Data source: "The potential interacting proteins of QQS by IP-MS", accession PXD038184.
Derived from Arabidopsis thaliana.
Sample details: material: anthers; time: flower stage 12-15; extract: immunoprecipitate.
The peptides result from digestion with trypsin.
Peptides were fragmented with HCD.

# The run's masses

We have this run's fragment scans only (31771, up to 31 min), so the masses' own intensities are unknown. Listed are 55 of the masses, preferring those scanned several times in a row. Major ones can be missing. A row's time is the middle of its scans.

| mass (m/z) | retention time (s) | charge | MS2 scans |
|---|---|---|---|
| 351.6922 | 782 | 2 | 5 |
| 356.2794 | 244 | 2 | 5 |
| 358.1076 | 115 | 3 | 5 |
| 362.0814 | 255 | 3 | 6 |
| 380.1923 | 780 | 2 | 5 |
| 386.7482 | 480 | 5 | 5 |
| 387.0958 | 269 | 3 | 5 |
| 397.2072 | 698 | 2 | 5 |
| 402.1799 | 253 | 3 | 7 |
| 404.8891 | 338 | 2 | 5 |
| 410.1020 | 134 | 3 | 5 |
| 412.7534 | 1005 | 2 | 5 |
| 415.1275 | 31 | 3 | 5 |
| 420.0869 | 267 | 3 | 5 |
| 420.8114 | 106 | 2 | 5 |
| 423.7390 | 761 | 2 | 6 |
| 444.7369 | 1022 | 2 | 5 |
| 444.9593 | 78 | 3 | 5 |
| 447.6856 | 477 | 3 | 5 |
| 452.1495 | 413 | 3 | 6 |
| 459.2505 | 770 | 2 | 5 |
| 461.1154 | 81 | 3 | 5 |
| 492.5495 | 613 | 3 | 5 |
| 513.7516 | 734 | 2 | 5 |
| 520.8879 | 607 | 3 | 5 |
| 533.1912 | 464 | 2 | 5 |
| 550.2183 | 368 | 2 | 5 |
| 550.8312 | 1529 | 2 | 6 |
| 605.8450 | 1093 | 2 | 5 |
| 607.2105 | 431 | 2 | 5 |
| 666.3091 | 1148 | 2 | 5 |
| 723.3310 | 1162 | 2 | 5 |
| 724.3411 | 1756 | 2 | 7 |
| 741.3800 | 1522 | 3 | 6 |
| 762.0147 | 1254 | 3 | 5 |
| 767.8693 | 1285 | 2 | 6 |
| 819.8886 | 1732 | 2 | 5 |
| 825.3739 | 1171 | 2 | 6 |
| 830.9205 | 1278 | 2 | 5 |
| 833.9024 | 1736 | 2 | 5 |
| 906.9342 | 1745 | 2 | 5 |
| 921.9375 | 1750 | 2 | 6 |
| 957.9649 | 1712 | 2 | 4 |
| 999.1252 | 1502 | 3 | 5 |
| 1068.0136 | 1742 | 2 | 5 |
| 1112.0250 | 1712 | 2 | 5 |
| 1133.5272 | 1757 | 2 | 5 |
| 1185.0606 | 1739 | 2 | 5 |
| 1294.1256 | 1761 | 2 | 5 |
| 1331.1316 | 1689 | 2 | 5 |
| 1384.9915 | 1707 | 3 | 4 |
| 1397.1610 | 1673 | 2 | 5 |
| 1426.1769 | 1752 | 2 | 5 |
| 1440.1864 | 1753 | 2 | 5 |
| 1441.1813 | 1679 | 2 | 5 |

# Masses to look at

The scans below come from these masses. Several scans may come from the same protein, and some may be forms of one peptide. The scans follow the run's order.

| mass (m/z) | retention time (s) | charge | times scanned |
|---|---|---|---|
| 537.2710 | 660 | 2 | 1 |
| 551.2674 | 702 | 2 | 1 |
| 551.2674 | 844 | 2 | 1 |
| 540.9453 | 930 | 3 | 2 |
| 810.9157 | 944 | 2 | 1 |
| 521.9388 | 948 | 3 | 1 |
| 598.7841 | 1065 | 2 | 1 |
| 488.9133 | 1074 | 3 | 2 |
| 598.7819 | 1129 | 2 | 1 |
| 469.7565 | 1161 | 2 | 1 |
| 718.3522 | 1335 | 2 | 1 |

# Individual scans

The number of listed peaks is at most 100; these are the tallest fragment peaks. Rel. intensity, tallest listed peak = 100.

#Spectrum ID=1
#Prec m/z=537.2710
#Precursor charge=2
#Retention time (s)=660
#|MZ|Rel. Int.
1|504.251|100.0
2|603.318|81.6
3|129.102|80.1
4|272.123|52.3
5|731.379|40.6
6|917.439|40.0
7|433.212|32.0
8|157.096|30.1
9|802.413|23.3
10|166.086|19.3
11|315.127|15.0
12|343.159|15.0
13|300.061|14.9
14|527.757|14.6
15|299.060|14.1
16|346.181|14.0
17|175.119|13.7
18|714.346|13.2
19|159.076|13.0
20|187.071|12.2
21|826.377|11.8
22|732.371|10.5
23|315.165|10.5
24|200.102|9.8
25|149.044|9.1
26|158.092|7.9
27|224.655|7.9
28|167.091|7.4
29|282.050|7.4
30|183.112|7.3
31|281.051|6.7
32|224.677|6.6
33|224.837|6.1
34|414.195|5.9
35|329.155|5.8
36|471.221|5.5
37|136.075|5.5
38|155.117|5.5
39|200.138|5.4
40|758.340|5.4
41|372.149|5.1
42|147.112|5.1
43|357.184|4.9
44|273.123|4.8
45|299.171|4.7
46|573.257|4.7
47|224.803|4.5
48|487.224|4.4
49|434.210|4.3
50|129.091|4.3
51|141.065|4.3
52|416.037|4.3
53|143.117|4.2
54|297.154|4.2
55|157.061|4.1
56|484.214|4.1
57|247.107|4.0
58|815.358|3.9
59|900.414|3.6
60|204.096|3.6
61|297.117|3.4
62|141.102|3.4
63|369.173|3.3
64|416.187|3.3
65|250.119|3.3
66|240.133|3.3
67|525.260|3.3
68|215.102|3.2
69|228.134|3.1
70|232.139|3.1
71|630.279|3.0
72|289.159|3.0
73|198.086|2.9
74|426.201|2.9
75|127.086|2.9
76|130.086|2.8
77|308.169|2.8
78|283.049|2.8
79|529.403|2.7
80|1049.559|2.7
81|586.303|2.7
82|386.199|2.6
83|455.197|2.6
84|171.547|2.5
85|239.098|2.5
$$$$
Possible identities:
1) GVDAQVASGGGR | 0.99
Source protein: Probable 2,3-bisphosphoglycerate-independent phosphoglycerate mutase 2 (PGM2, Q9M9K1)
Assignments: a2 at 129.102, internal AS-H2O at 141.065, b2 at 157.096, y1-NH3 at 158.092, internal AS at 159.076, y1 at 175.119, internal DA at 187.071, internal AQ at 200.102, internal QV-CO at 200.138, internal VD at 215.102, internal QV at 228.134, y2 at 232.139, b3 at 272.123, y3 at 289.159, internal AQV at 299.171, internal DAQ at 315.127, a4 at 315.165, y4-NH3 at 329.155, b4 at 343.159, y4 at 346.181, y8-H2O²⁺ at 357.184, internal QVAS at 386.199, internal VDAQ at 414.195, y5-NH3 at 416.187, y5 at 433.212, b5 at 471.221, y6-NH3 at 487.224, y6 at 504.251, y7 at 603.318, y8-NH3 at 714.346, y8 at 731.379, y9 at 802.413, y10-NH3 at 900.414, y10 at 917.439

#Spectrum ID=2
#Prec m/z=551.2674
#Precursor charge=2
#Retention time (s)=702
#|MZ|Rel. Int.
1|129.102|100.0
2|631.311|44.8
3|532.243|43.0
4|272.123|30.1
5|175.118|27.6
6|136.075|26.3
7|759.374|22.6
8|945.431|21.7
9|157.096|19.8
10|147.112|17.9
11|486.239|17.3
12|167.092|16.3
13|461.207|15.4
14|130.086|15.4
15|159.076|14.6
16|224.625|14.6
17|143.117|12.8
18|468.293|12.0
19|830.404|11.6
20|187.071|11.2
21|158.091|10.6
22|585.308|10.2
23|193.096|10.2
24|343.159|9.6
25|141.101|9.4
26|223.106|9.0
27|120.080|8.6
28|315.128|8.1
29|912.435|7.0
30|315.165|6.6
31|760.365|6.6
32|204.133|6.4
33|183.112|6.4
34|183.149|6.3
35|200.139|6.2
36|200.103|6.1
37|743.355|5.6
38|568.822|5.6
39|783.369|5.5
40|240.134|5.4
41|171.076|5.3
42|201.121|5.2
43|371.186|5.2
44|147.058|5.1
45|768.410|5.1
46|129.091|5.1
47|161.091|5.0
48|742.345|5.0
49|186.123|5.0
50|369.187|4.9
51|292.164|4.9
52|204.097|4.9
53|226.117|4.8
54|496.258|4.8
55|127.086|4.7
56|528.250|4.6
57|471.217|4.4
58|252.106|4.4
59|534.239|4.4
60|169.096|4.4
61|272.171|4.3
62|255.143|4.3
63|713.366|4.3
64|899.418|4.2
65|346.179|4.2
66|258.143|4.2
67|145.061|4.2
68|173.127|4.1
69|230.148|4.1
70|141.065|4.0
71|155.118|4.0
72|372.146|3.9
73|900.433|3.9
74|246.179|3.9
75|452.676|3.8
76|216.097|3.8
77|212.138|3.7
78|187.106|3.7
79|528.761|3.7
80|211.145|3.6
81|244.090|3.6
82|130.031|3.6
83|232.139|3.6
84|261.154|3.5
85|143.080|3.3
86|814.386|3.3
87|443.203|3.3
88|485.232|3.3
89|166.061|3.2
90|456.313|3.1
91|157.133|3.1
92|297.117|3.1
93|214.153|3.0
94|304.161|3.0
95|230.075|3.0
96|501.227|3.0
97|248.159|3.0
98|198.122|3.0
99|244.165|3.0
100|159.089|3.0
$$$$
Relative to scan 1, the neutral mass is about 27.99 Da heavier. Recurring here: that scan's b2, b3, b4, b5, y1, y2 and y4. Moved by the same mass: that scan's y5 to 461.207, y6 to 532.243, y7 to 631.311, y8 to 759.374, y9 to 830.404.
Possible identities:
1) GVDAQVAS(+27.99)GGGR | 0.90
Source protein: Probable 2,3-bisphosphoglycerate-independent phosphoglycerate mutase 2 (PGM2, Q9M9K1)
Assignments: a2 at 129.102, b2 at 157.096, y1-NH3 at 158.091, internal DA-CO at 159.076, y1 at 175.118, internal DA at 187.071, internal AQ at 200.103, internal S(+27.99)GG at 230.075, y2 at 232.139, internal AS(+27.99)G at 244.090, b3 at 272.123, internal DAQ at 315.128, a4 at 315.165, b4 at 343.159, y4 at 346.179, y8-H2O²⁺ at 371.186, y5 at 461.207, b5 at 471.217, y6 at 532.243, y7 at 631.311, y8-NH3 at 742.345, y8 at 759.374, y9 at 830.404, y10 at 945.431

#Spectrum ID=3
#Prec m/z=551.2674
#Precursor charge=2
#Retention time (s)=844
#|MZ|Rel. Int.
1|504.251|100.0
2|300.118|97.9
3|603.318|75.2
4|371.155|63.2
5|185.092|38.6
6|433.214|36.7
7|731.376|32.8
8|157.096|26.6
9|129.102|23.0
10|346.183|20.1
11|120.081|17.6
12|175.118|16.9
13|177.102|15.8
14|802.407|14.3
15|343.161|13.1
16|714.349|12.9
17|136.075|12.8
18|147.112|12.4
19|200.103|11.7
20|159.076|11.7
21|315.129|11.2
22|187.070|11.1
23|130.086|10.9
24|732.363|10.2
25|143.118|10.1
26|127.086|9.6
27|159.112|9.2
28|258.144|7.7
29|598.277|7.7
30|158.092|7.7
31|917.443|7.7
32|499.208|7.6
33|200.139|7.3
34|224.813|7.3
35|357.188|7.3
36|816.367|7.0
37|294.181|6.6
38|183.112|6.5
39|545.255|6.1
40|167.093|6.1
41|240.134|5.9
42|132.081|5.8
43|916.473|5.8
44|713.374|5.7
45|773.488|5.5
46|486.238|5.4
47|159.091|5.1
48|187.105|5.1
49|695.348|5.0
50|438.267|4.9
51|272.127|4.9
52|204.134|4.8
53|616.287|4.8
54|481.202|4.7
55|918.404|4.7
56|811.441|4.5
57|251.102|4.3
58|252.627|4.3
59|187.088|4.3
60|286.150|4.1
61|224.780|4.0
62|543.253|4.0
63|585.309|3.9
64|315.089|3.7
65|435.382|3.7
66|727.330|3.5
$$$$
Against scan 1, the neutral mass is about 27.99 Da heavier. Shared peaks include scan 1's y1, y4, y5, y6, y7, y8, y9 and y10. Moved by the same mass: that scan's b2 to 185.092, b3 to 300.118, b4 to 371.155, b5 to 499.208.
Possible identities:
1) (+27.99)-GVDAQVASGGGR | 0.90
Source protein: Probable 2,3-bisphosphoglycerate-independent phosphoglycerate mutase 2 (PGM2, Q9M9K1)
Assignments: a2 at 157.096, y1-NH3 at 158.092, internal AS at 159.076, y1 at 175.118, b2 at 185.092, internal DA at 187.070, internal AQ at 200.103, internal VAS-H2O at 240.134, y6²⁺ at 252.627, internal VAS at 258.144, a3 at 272.127, b3 at 300.118, internal DAQ at 315.129, a4 at 343.161, y4 at 346.183, y8-H2O²⁺ at 357.188, b4 at 371.155, y5 at 433.214, b5-H2O at 481.202, y6-H2O at 486.238, b5 at 499.208, y6 at 504.251, y7-H2O at 585.309, b6 at 598.277, y7 at 603.318, y8-H2O at 713.374, y8-NH3 at 714.349, y8 at 731.376, y9 at 802.407, y10 at 917.443

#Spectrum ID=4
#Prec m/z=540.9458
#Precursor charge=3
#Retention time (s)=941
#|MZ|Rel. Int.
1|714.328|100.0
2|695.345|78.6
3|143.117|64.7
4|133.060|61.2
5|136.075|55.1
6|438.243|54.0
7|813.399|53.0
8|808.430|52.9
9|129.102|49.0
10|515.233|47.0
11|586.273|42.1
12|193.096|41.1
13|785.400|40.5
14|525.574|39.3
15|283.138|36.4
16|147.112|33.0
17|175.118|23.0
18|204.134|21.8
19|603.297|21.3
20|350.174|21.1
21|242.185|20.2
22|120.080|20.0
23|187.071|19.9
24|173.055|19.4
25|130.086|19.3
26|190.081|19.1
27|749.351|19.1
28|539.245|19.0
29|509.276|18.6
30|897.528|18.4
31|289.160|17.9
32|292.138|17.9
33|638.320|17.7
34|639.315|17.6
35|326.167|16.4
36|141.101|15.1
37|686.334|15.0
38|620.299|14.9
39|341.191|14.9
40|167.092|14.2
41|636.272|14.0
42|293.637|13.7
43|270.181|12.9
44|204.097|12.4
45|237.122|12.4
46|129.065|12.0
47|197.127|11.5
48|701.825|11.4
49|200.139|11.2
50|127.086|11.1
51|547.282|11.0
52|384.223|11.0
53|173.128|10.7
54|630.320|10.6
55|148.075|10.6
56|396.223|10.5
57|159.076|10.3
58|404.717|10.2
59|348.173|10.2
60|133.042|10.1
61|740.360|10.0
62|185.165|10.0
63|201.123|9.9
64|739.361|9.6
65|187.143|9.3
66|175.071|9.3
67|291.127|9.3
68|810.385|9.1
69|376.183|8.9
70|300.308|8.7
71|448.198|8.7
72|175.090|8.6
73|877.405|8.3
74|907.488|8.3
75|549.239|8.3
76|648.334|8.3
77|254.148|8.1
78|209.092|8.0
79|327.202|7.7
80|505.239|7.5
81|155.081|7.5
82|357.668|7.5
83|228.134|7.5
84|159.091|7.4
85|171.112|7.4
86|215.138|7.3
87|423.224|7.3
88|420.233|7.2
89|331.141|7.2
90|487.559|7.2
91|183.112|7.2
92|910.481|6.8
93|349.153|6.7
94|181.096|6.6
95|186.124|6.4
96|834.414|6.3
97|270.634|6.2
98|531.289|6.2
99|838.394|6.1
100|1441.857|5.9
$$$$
Possible identities:
1) RGWDAQVLGEAPH(+57.02)K | 0.75
2) another sequence or form | 0.25
Source protein: Probable 2,3-bisphosphoglycerate-independent phosphoglycerate mutase 2 (PGM2, Q9M9K1) (or a close relative), if the peptide is right
Assignments: y1-H2O at 129.102, y1-NH3 at 130.086, y1 at 147.112, imm W at 159.091, internal VLG at 270.181, b5²⁺ at 293.637, y2 at 341.191, y6²⁺ at 348.173, b6-NH3²⁺ at 349.153, b6²⁺ at 357.668, y7²⁺ at 404.717, y3-H2O at 420.233, y3 at 438.243, y4 at 509.276, b4 at 515.233, b5 at 586.273, y5 at 638.320, a6 at 686.334, y6 at 695.345, b6 at 714.328, a7 at 785.400, y7 at 808.430, b7 at 813.399, y8 at 907.488

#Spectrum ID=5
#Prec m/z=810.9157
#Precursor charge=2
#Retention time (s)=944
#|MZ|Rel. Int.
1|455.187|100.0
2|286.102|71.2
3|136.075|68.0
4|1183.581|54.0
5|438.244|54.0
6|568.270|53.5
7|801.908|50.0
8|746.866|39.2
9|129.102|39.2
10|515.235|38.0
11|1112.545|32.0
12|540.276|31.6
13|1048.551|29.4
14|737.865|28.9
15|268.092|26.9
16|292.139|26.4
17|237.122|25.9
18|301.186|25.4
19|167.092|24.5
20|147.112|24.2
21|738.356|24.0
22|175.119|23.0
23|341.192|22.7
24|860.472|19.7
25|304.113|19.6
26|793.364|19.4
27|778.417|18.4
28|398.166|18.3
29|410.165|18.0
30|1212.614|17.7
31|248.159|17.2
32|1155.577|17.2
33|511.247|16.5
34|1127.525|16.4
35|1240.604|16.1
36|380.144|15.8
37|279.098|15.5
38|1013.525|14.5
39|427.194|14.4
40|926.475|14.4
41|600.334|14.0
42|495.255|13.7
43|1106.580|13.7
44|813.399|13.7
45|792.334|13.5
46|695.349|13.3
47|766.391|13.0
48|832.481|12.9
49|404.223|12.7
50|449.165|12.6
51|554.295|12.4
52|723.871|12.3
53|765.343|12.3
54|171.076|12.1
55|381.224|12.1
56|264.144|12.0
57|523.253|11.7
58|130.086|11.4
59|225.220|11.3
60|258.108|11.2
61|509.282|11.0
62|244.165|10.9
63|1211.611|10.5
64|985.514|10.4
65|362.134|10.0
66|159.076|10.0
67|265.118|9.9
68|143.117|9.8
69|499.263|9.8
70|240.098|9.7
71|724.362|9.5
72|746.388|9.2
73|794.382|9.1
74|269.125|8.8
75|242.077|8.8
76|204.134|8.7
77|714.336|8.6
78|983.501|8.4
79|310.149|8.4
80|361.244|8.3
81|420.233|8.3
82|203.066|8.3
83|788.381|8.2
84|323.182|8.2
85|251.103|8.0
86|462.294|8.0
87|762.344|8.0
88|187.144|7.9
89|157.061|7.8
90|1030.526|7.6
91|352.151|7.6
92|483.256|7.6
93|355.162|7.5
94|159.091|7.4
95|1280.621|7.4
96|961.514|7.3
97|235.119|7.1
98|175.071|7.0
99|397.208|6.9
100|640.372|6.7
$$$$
Possible identities:
1) RGWDAQVLGEAPH(+57.02)K | 0.90
Source protein: Probable 2,3-bisphosphoglycerate-independent phosphoglycerate mutase 2 (PGM2, Q9M9K1) (or a close relative)
Assignments: y1-H2O at 129.102, y1-NH3 at 130.086, y1 at 147.112, imm W at 159.091, internal GEA-H2O at 240.098, internal GEA at 258.108, y2-H2O at 323.182, y2 at 341.192, internal GEAP at 355.162, y3-H2O at 420.233, y3 at 438.244, b9-H2O²⁺ at 483.256, y4 at 509.282, b4 at 515.235, y6 at 695.349, b6 at 714.336, b13²⁺ at 737.865, p-H2O²⁺ at 801.908, b7 at 813.399, b8 at 926.475, b9 at 983.501, y10 at 1106.580, b10 at 1112.545, b11 at 1183.581, b12 at 1280.621

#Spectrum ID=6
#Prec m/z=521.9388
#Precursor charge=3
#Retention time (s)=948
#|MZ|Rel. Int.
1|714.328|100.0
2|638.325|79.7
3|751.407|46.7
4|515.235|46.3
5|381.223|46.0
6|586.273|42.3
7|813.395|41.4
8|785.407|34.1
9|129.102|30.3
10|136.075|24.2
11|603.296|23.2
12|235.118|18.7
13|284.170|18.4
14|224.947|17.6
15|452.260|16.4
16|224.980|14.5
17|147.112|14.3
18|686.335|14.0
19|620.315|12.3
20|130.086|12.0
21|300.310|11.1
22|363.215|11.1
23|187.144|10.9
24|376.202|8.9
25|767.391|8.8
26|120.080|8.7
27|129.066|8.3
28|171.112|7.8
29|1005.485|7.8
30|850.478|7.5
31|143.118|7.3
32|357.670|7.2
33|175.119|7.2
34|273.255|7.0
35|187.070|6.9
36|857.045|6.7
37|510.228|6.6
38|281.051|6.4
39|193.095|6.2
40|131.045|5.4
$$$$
Relative to scan 5, the neutral mass is about 57.02 Da lighter. Recurring here: that scan's b4, b6, b7 and y1. Shifted by that mass: that scan's y2 to 284.170, y3 to 381.223, y4 to 452.260, y6 to 638.325.
Possible identities:
1) RGWDAQVLGEAPHK | 0.99
Source protein: Probable 2,3-bisphosphoglycerate-independent phosphoglycerate mutase 2 (PGM2, Q9M9K1) (or a close relative)
Assignments: y1-H2O at 129.102, y1-NH3 at 130.086, internal LG-CO at 143.118, y1 at 147.112, internal LG at 171.112, internal DA at 187.070, internal PH at 235.118, y2 at 284.170, b6²⁺ at 357.670, y3-H2O at 363.215, y7²⁺ at 376.202, y3 at 381.223, y4 at 452.260, b4 at 515.235, b5 at 586.273, y6-H2O at 620.315, y6 at 638.325, a6 at 686.335, b6 at 714.328, y7 at 751.407, a7 at 785.407, b7 at 813.395, y8 at 850.478

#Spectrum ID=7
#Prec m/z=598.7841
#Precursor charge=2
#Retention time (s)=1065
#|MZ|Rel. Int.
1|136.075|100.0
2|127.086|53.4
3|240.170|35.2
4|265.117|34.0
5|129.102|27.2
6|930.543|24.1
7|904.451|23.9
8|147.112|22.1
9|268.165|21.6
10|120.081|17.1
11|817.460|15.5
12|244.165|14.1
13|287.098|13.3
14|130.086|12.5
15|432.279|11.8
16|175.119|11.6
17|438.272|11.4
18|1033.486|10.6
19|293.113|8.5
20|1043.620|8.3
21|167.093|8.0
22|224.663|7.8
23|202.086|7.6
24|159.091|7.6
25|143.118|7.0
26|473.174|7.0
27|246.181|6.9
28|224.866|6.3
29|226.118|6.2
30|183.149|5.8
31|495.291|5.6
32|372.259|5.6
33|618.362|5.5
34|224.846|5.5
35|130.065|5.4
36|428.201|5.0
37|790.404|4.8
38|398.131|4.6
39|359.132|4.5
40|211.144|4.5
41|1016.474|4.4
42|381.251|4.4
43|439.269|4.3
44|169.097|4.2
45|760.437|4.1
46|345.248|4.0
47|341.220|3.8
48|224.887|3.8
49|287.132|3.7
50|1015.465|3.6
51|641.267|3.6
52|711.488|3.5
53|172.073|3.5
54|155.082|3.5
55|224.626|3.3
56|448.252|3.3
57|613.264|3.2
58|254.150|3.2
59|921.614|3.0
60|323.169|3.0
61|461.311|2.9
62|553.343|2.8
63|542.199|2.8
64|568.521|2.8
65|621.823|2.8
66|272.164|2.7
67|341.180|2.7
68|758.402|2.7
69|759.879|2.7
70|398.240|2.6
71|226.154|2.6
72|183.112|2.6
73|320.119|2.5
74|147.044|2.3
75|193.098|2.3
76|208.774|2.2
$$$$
Possible identities:
1) YEND(+57.02)WSVVK | 0.90
Source protein: Probable 2,3-bisphosphoglycerate-independent phosphoglycerate mutase 2 (PGM2, Q9M9K1)
Assignments: y1-H2O at 129.102, y1-NH3 at 130.086, imm Y at 136.075, y1 at 147.112, imm W at 159.091, y2 at 246.181, a2 at 265.117, b2 at 293.113, y3 at 345.248, y4 at 432.279, internal ND(+57.02)W at 473.174, y5 at 618.362, y6 at 790.404, y7 at 904.451, y8-NH3 at 1016.474, y8 at 1033.486

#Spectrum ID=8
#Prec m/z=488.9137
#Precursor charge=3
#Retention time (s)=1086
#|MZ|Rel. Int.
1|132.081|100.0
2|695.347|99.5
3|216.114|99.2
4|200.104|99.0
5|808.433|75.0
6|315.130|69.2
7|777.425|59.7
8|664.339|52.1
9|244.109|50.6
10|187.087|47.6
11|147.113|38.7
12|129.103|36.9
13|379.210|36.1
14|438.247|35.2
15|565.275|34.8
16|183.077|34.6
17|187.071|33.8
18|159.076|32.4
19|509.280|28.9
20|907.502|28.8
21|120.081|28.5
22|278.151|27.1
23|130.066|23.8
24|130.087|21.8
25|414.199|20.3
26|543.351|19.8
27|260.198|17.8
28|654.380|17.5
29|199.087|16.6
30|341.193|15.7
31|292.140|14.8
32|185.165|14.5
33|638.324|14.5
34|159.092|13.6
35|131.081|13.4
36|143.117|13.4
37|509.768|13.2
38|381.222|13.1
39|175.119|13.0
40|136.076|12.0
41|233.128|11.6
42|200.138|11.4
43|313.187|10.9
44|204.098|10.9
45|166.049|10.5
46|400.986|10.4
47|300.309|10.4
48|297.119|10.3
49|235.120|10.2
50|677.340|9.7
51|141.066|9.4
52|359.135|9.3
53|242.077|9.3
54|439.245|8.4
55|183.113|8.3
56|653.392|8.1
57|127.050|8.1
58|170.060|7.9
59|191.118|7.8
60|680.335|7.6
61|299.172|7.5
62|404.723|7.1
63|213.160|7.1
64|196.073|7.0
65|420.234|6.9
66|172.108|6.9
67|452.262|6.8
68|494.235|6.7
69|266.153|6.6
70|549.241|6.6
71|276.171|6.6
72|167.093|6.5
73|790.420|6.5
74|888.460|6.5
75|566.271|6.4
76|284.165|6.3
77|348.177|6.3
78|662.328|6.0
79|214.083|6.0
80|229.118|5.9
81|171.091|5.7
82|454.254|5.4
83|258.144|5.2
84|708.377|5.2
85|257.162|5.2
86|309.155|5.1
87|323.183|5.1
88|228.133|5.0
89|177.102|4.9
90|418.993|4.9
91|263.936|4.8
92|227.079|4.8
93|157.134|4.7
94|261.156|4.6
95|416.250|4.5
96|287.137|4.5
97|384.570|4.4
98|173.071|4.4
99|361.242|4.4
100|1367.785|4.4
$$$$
Against scan 5, this peptide measures about 156.10 Da lighter. Recurring here: scan 5's y1, y2, y3, y4 and y6. Shifted by that mass: scan 5's b4 to 359.135 (b3 here).
Possible identities:
1) GWDAQVLGEAPH(+57.02)K | 0.75
2) another sequence or form | 0.25
Source protein: Probable 2,3-bisphosphoglycerate-independent phosphoglycerate mutase 2 (PGM2, Q9M9K1) (or a close relative), if the peptide is right
Assignments: y1-H2O at 129.103, y1-NH3 at 130.087, y1 at 147.113, imm W at 159.092, a2 at 216.114, b2 at 244.109, internal AQV at 299.172, internal DAQ at 315.130, y2-H2O at 323.183, y2 at 341.193, y6²⁺ at 348.177, b3 at 359.135, y7²⁺ at 404.723, internal DAQV at 414.199, y3-H2O at 420.234, y3 at 438.247, y8²⁺ at 454.254, y4 at 509.280, y9-NH3²⁺ at 509.768, y5 at 638.324, y6-H2O at 677.340, y6 at 695.347, y7-H2O at 790.420, y7 at 808.433, y8 at 907.502

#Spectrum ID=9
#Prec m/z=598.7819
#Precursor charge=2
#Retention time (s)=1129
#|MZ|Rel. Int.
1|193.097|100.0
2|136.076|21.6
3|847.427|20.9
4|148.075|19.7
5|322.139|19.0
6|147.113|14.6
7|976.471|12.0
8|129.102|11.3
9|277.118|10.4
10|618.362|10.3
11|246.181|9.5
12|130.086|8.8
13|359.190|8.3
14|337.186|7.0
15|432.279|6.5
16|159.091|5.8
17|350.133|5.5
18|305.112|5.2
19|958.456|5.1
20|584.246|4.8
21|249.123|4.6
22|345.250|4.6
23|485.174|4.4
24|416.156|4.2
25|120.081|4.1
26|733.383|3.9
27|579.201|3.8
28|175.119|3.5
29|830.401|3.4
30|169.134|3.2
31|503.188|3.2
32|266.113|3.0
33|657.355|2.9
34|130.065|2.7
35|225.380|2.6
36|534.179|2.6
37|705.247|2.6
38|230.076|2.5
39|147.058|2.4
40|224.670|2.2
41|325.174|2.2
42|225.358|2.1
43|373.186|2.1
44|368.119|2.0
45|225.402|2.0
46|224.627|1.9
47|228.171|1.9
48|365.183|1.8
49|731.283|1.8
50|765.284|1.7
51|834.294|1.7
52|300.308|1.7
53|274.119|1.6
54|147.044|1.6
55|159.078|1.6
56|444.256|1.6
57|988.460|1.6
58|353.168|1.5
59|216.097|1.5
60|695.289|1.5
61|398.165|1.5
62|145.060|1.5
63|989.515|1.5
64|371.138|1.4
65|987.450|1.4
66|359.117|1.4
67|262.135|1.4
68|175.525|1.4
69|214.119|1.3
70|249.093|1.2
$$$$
The same precursor as scan 7. A modification may sit on another residue here, which would move the fragments between the two sites. Shared peaks include that scan's y1, y2, y3, y4 and y5.
Possible identities:
1) (+57.02)-YENDWSVVK | 0.80
2) another sequence or form | 0.20
Source protein: Probable 2,3-bisphosphoglycerate-independent phosphoglycerate mutase 2 (PGM2, Q9M9K1), if the peptide is right
Assignments: y1-H2O at 129.102, y1-NH3 at 130.086, imm Y at 136.076, y1 at 147.113, imm W at 159.091, a1 at 193.097, y2-H2O at 228.171, internal ND at 230.076, y2 at 246.181, internal WS at 274.119, a2 at 322.139, y3 at 345.250, b2 at 350.133, internal END at 359.117, internal WSV at 373.186, internal NDW at 416.156, y4 at 432.279, internal NDWS at 503.188, b4 at 579.201, y5 at 618.362, y6 at 733.383, b5 at 765.284, y7-NH3 at 830.401, b6-H2O at 834.294, y7 at 847.427, y8-H2O at 958.456, y8 at 976.471

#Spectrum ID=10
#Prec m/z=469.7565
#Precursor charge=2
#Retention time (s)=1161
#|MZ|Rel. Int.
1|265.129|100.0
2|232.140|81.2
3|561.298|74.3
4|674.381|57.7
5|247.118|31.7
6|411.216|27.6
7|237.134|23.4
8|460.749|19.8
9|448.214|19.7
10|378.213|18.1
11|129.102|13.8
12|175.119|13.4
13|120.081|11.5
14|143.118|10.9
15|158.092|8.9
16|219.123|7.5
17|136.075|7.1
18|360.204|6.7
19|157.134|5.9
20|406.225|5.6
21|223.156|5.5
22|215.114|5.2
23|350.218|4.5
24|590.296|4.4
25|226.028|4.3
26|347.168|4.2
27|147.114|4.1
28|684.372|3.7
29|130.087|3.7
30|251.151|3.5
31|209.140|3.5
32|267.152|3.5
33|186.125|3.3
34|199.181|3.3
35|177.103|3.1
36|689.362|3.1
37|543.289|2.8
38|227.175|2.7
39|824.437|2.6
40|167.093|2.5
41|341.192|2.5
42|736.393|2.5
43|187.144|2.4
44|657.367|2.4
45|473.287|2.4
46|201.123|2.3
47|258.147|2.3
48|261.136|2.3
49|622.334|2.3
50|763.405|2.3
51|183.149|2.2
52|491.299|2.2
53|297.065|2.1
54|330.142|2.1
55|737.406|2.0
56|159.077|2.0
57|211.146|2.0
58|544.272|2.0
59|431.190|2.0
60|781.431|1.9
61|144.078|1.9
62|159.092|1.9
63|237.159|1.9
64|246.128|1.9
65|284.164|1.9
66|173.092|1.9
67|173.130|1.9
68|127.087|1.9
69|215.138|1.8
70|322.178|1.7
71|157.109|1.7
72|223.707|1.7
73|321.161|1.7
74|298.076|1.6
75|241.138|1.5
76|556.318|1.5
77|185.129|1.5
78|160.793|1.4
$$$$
Possible identities:
1) (+27.99)-VHILTDGR | 0.90
Source protein: Probable 2,3-bisphosphoglycerate-independent phosphoglycerate mutase 2 (PGM2, Q9M9K1) (or a close relative)
Assignments: y1-H2O at 157.109, y1-NH3 at 158.092, y1 at 175.119, internal LT-CO at 187.144, internal IL-CO at 199.181, y2-NH3 at 215.114, internal LT at 215.138, internal HI-CO at 223.156, internal IL at 227.175, y2 at 232.140, a2 at 237.134, b2-H2O at 247.118, internal HI at 251.151, b2 at 265.129, y3-NH3 at 330.142, y3 at 347.168, a3 at 350.218, b3-H2O at 360.204, b3 at 378.213, y7²⁺ at 406.225, y4-NH3 at 431.190, y4 at 448.214, p-H2O²⁺ at 460.749, b4-H2O at 473.287, b4 at 491.299, y5-H2O at 543.289, y5-NH3 at 544.272, y5 at 561.298, y6 at 674.381, b6-H2O at 689.362

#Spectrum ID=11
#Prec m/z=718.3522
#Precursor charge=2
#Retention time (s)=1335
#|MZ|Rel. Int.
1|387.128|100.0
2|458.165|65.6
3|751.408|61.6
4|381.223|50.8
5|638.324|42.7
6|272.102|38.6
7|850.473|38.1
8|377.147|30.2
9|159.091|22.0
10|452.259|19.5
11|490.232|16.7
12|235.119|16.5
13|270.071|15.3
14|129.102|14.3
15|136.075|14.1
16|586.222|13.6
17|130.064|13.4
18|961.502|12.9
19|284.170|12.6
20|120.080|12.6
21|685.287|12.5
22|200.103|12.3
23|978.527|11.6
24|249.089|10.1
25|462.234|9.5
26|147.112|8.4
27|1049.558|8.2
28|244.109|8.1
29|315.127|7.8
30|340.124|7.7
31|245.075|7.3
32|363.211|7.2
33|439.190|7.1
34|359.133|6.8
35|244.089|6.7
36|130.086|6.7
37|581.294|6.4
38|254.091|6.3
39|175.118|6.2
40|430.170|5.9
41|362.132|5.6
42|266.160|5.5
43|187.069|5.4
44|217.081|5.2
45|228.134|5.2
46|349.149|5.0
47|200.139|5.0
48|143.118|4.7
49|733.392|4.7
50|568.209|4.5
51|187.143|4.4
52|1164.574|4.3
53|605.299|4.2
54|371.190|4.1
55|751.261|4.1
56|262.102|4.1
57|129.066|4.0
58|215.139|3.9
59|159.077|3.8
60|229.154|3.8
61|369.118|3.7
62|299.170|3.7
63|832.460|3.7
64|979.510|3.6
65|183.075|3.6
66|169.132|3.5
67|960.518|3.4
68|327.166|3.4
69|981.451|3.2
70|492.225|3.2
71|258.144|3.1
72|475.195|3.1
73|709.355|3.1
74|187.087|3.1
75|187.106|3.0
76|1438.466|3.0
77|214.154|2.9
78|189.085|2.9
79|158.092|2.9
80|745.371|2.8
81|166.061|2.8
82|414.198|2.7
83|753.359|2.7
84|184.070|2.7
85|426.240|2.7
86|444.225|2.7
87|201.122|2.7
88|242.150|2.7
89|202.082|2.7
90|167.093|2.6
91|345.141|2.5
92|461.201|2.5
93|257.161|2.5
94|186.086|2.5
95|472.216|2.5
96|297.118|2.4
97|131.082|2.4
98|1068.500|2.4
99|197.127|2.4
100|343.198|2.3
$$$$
Relative to scan 6, this peptide measures about 128.10 Da lighter. Recurring here: that scan's y1, y2, y3, y4, y6, y7 and y8. Shifted by that mass: that scan's b4 to 387.128 (b3 here), b5 to 458.165 (b4 here), b6 to 586.222 (b5 here), b7 to 685.287 (b6 here).
Possible identities:
1) (+27.99)-GWDAQVLGEAPHK | 0.90
Source protein: Probable 2,3-bisphosphoglycerate-independent phosphoglycerate mutase 2 (PGM2, Q9M9K1) (or a close relative)
Assignments: y1-H2O at 129.102, y1-NH3 at 130.086, y1 at 147.112, internal DA-CO at 159.077, imm W at 159.091, internal DA at 187.069, internal AQ at 200.103, internal QV-CO at 200.139, internal QV at 228.134, internal PH at 235.119, a2 at 244.109, b2-H2O at 254.091, y2-H2O at 266.160, b2 at 272.102, y2 at 284.170, internal AQV at 299.170, internal DAQ at 315.127, a3 at 359.133, y3-H2O at 363.211, b3-H2O at 369.118, internal LGEA at 371.190, y3 at 381.223, b3 at 387.128, internal DAQV at 414.198, a4 at 430.170, y4 at 452.259, b4 at 458.165, b5-H2O at 568.209, y5 at 581.294, b5 at 586.222, y6 at 638.324, b6 at 685.287, y7-H2O at 733.392, y7 at 751.408, y8-H2O at 832.460, y8 at 850.473, y9-H2O at 960.518, y9-NH3 at 961.502, y9 at 978.527, y10 at 1049.558, y11 at 1164.574

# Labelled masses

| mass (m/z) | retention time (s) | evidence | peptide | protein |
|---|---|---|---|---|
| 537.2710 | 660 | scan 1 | GVDAQVASGGGR | PGM2 |
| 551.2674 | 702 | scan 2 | GVDAQVAS(+27.99)GGGR | PGM2 |
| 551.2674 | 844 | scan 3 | (+27.99)-GVDAQVASGGGR | PGM2 |
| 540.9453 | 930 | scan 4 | RGWDAQVLGEAPH(+57.02)K (uncertain) | PGM2 (or a close relative), if the peptide is right |
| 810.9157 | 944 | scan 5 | RGWDAQVLGEAPH(+57.02)K | PGM2 (or a close relative) |
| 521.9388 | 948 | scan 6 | RGWDAQVLGEAPHK | PGM2 (or a close relative) |
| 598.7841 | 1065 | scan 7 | YEND(+57.02)WSVVK | PGM2 |
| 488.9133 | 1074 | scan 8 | GWDAQVLGEAPH(+57.02)K (uncertain) | PGM2 (or a close relative), if the peptide is right |
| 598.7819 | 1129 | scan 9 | (+57.02)-YENDWSVVK (uncertain) | PGM2, if the peptide is right |
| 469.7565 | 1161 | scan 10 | (+27.99)-VHILTDGR | PGM2 (or a close relative) |
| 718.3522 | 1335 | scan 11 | (+27.99)-GWDAQVLGEAPHK | PGM2 (or a close relative) |

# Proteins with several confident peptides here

- Scans 1, 2, 3, 5, 6, 7, 10 and 11: 5 peptides of Probable 2,3-bisphosphoglycerate-independent phosphoglycerate mutase 2 (PGM2, Q9M9K1). These scans cover residues 164-171, 196-207 and 215-237 of its 560 residues. 3 of the peptides could also come from a close relative. Scans 4, 8 and 9 may belong here too.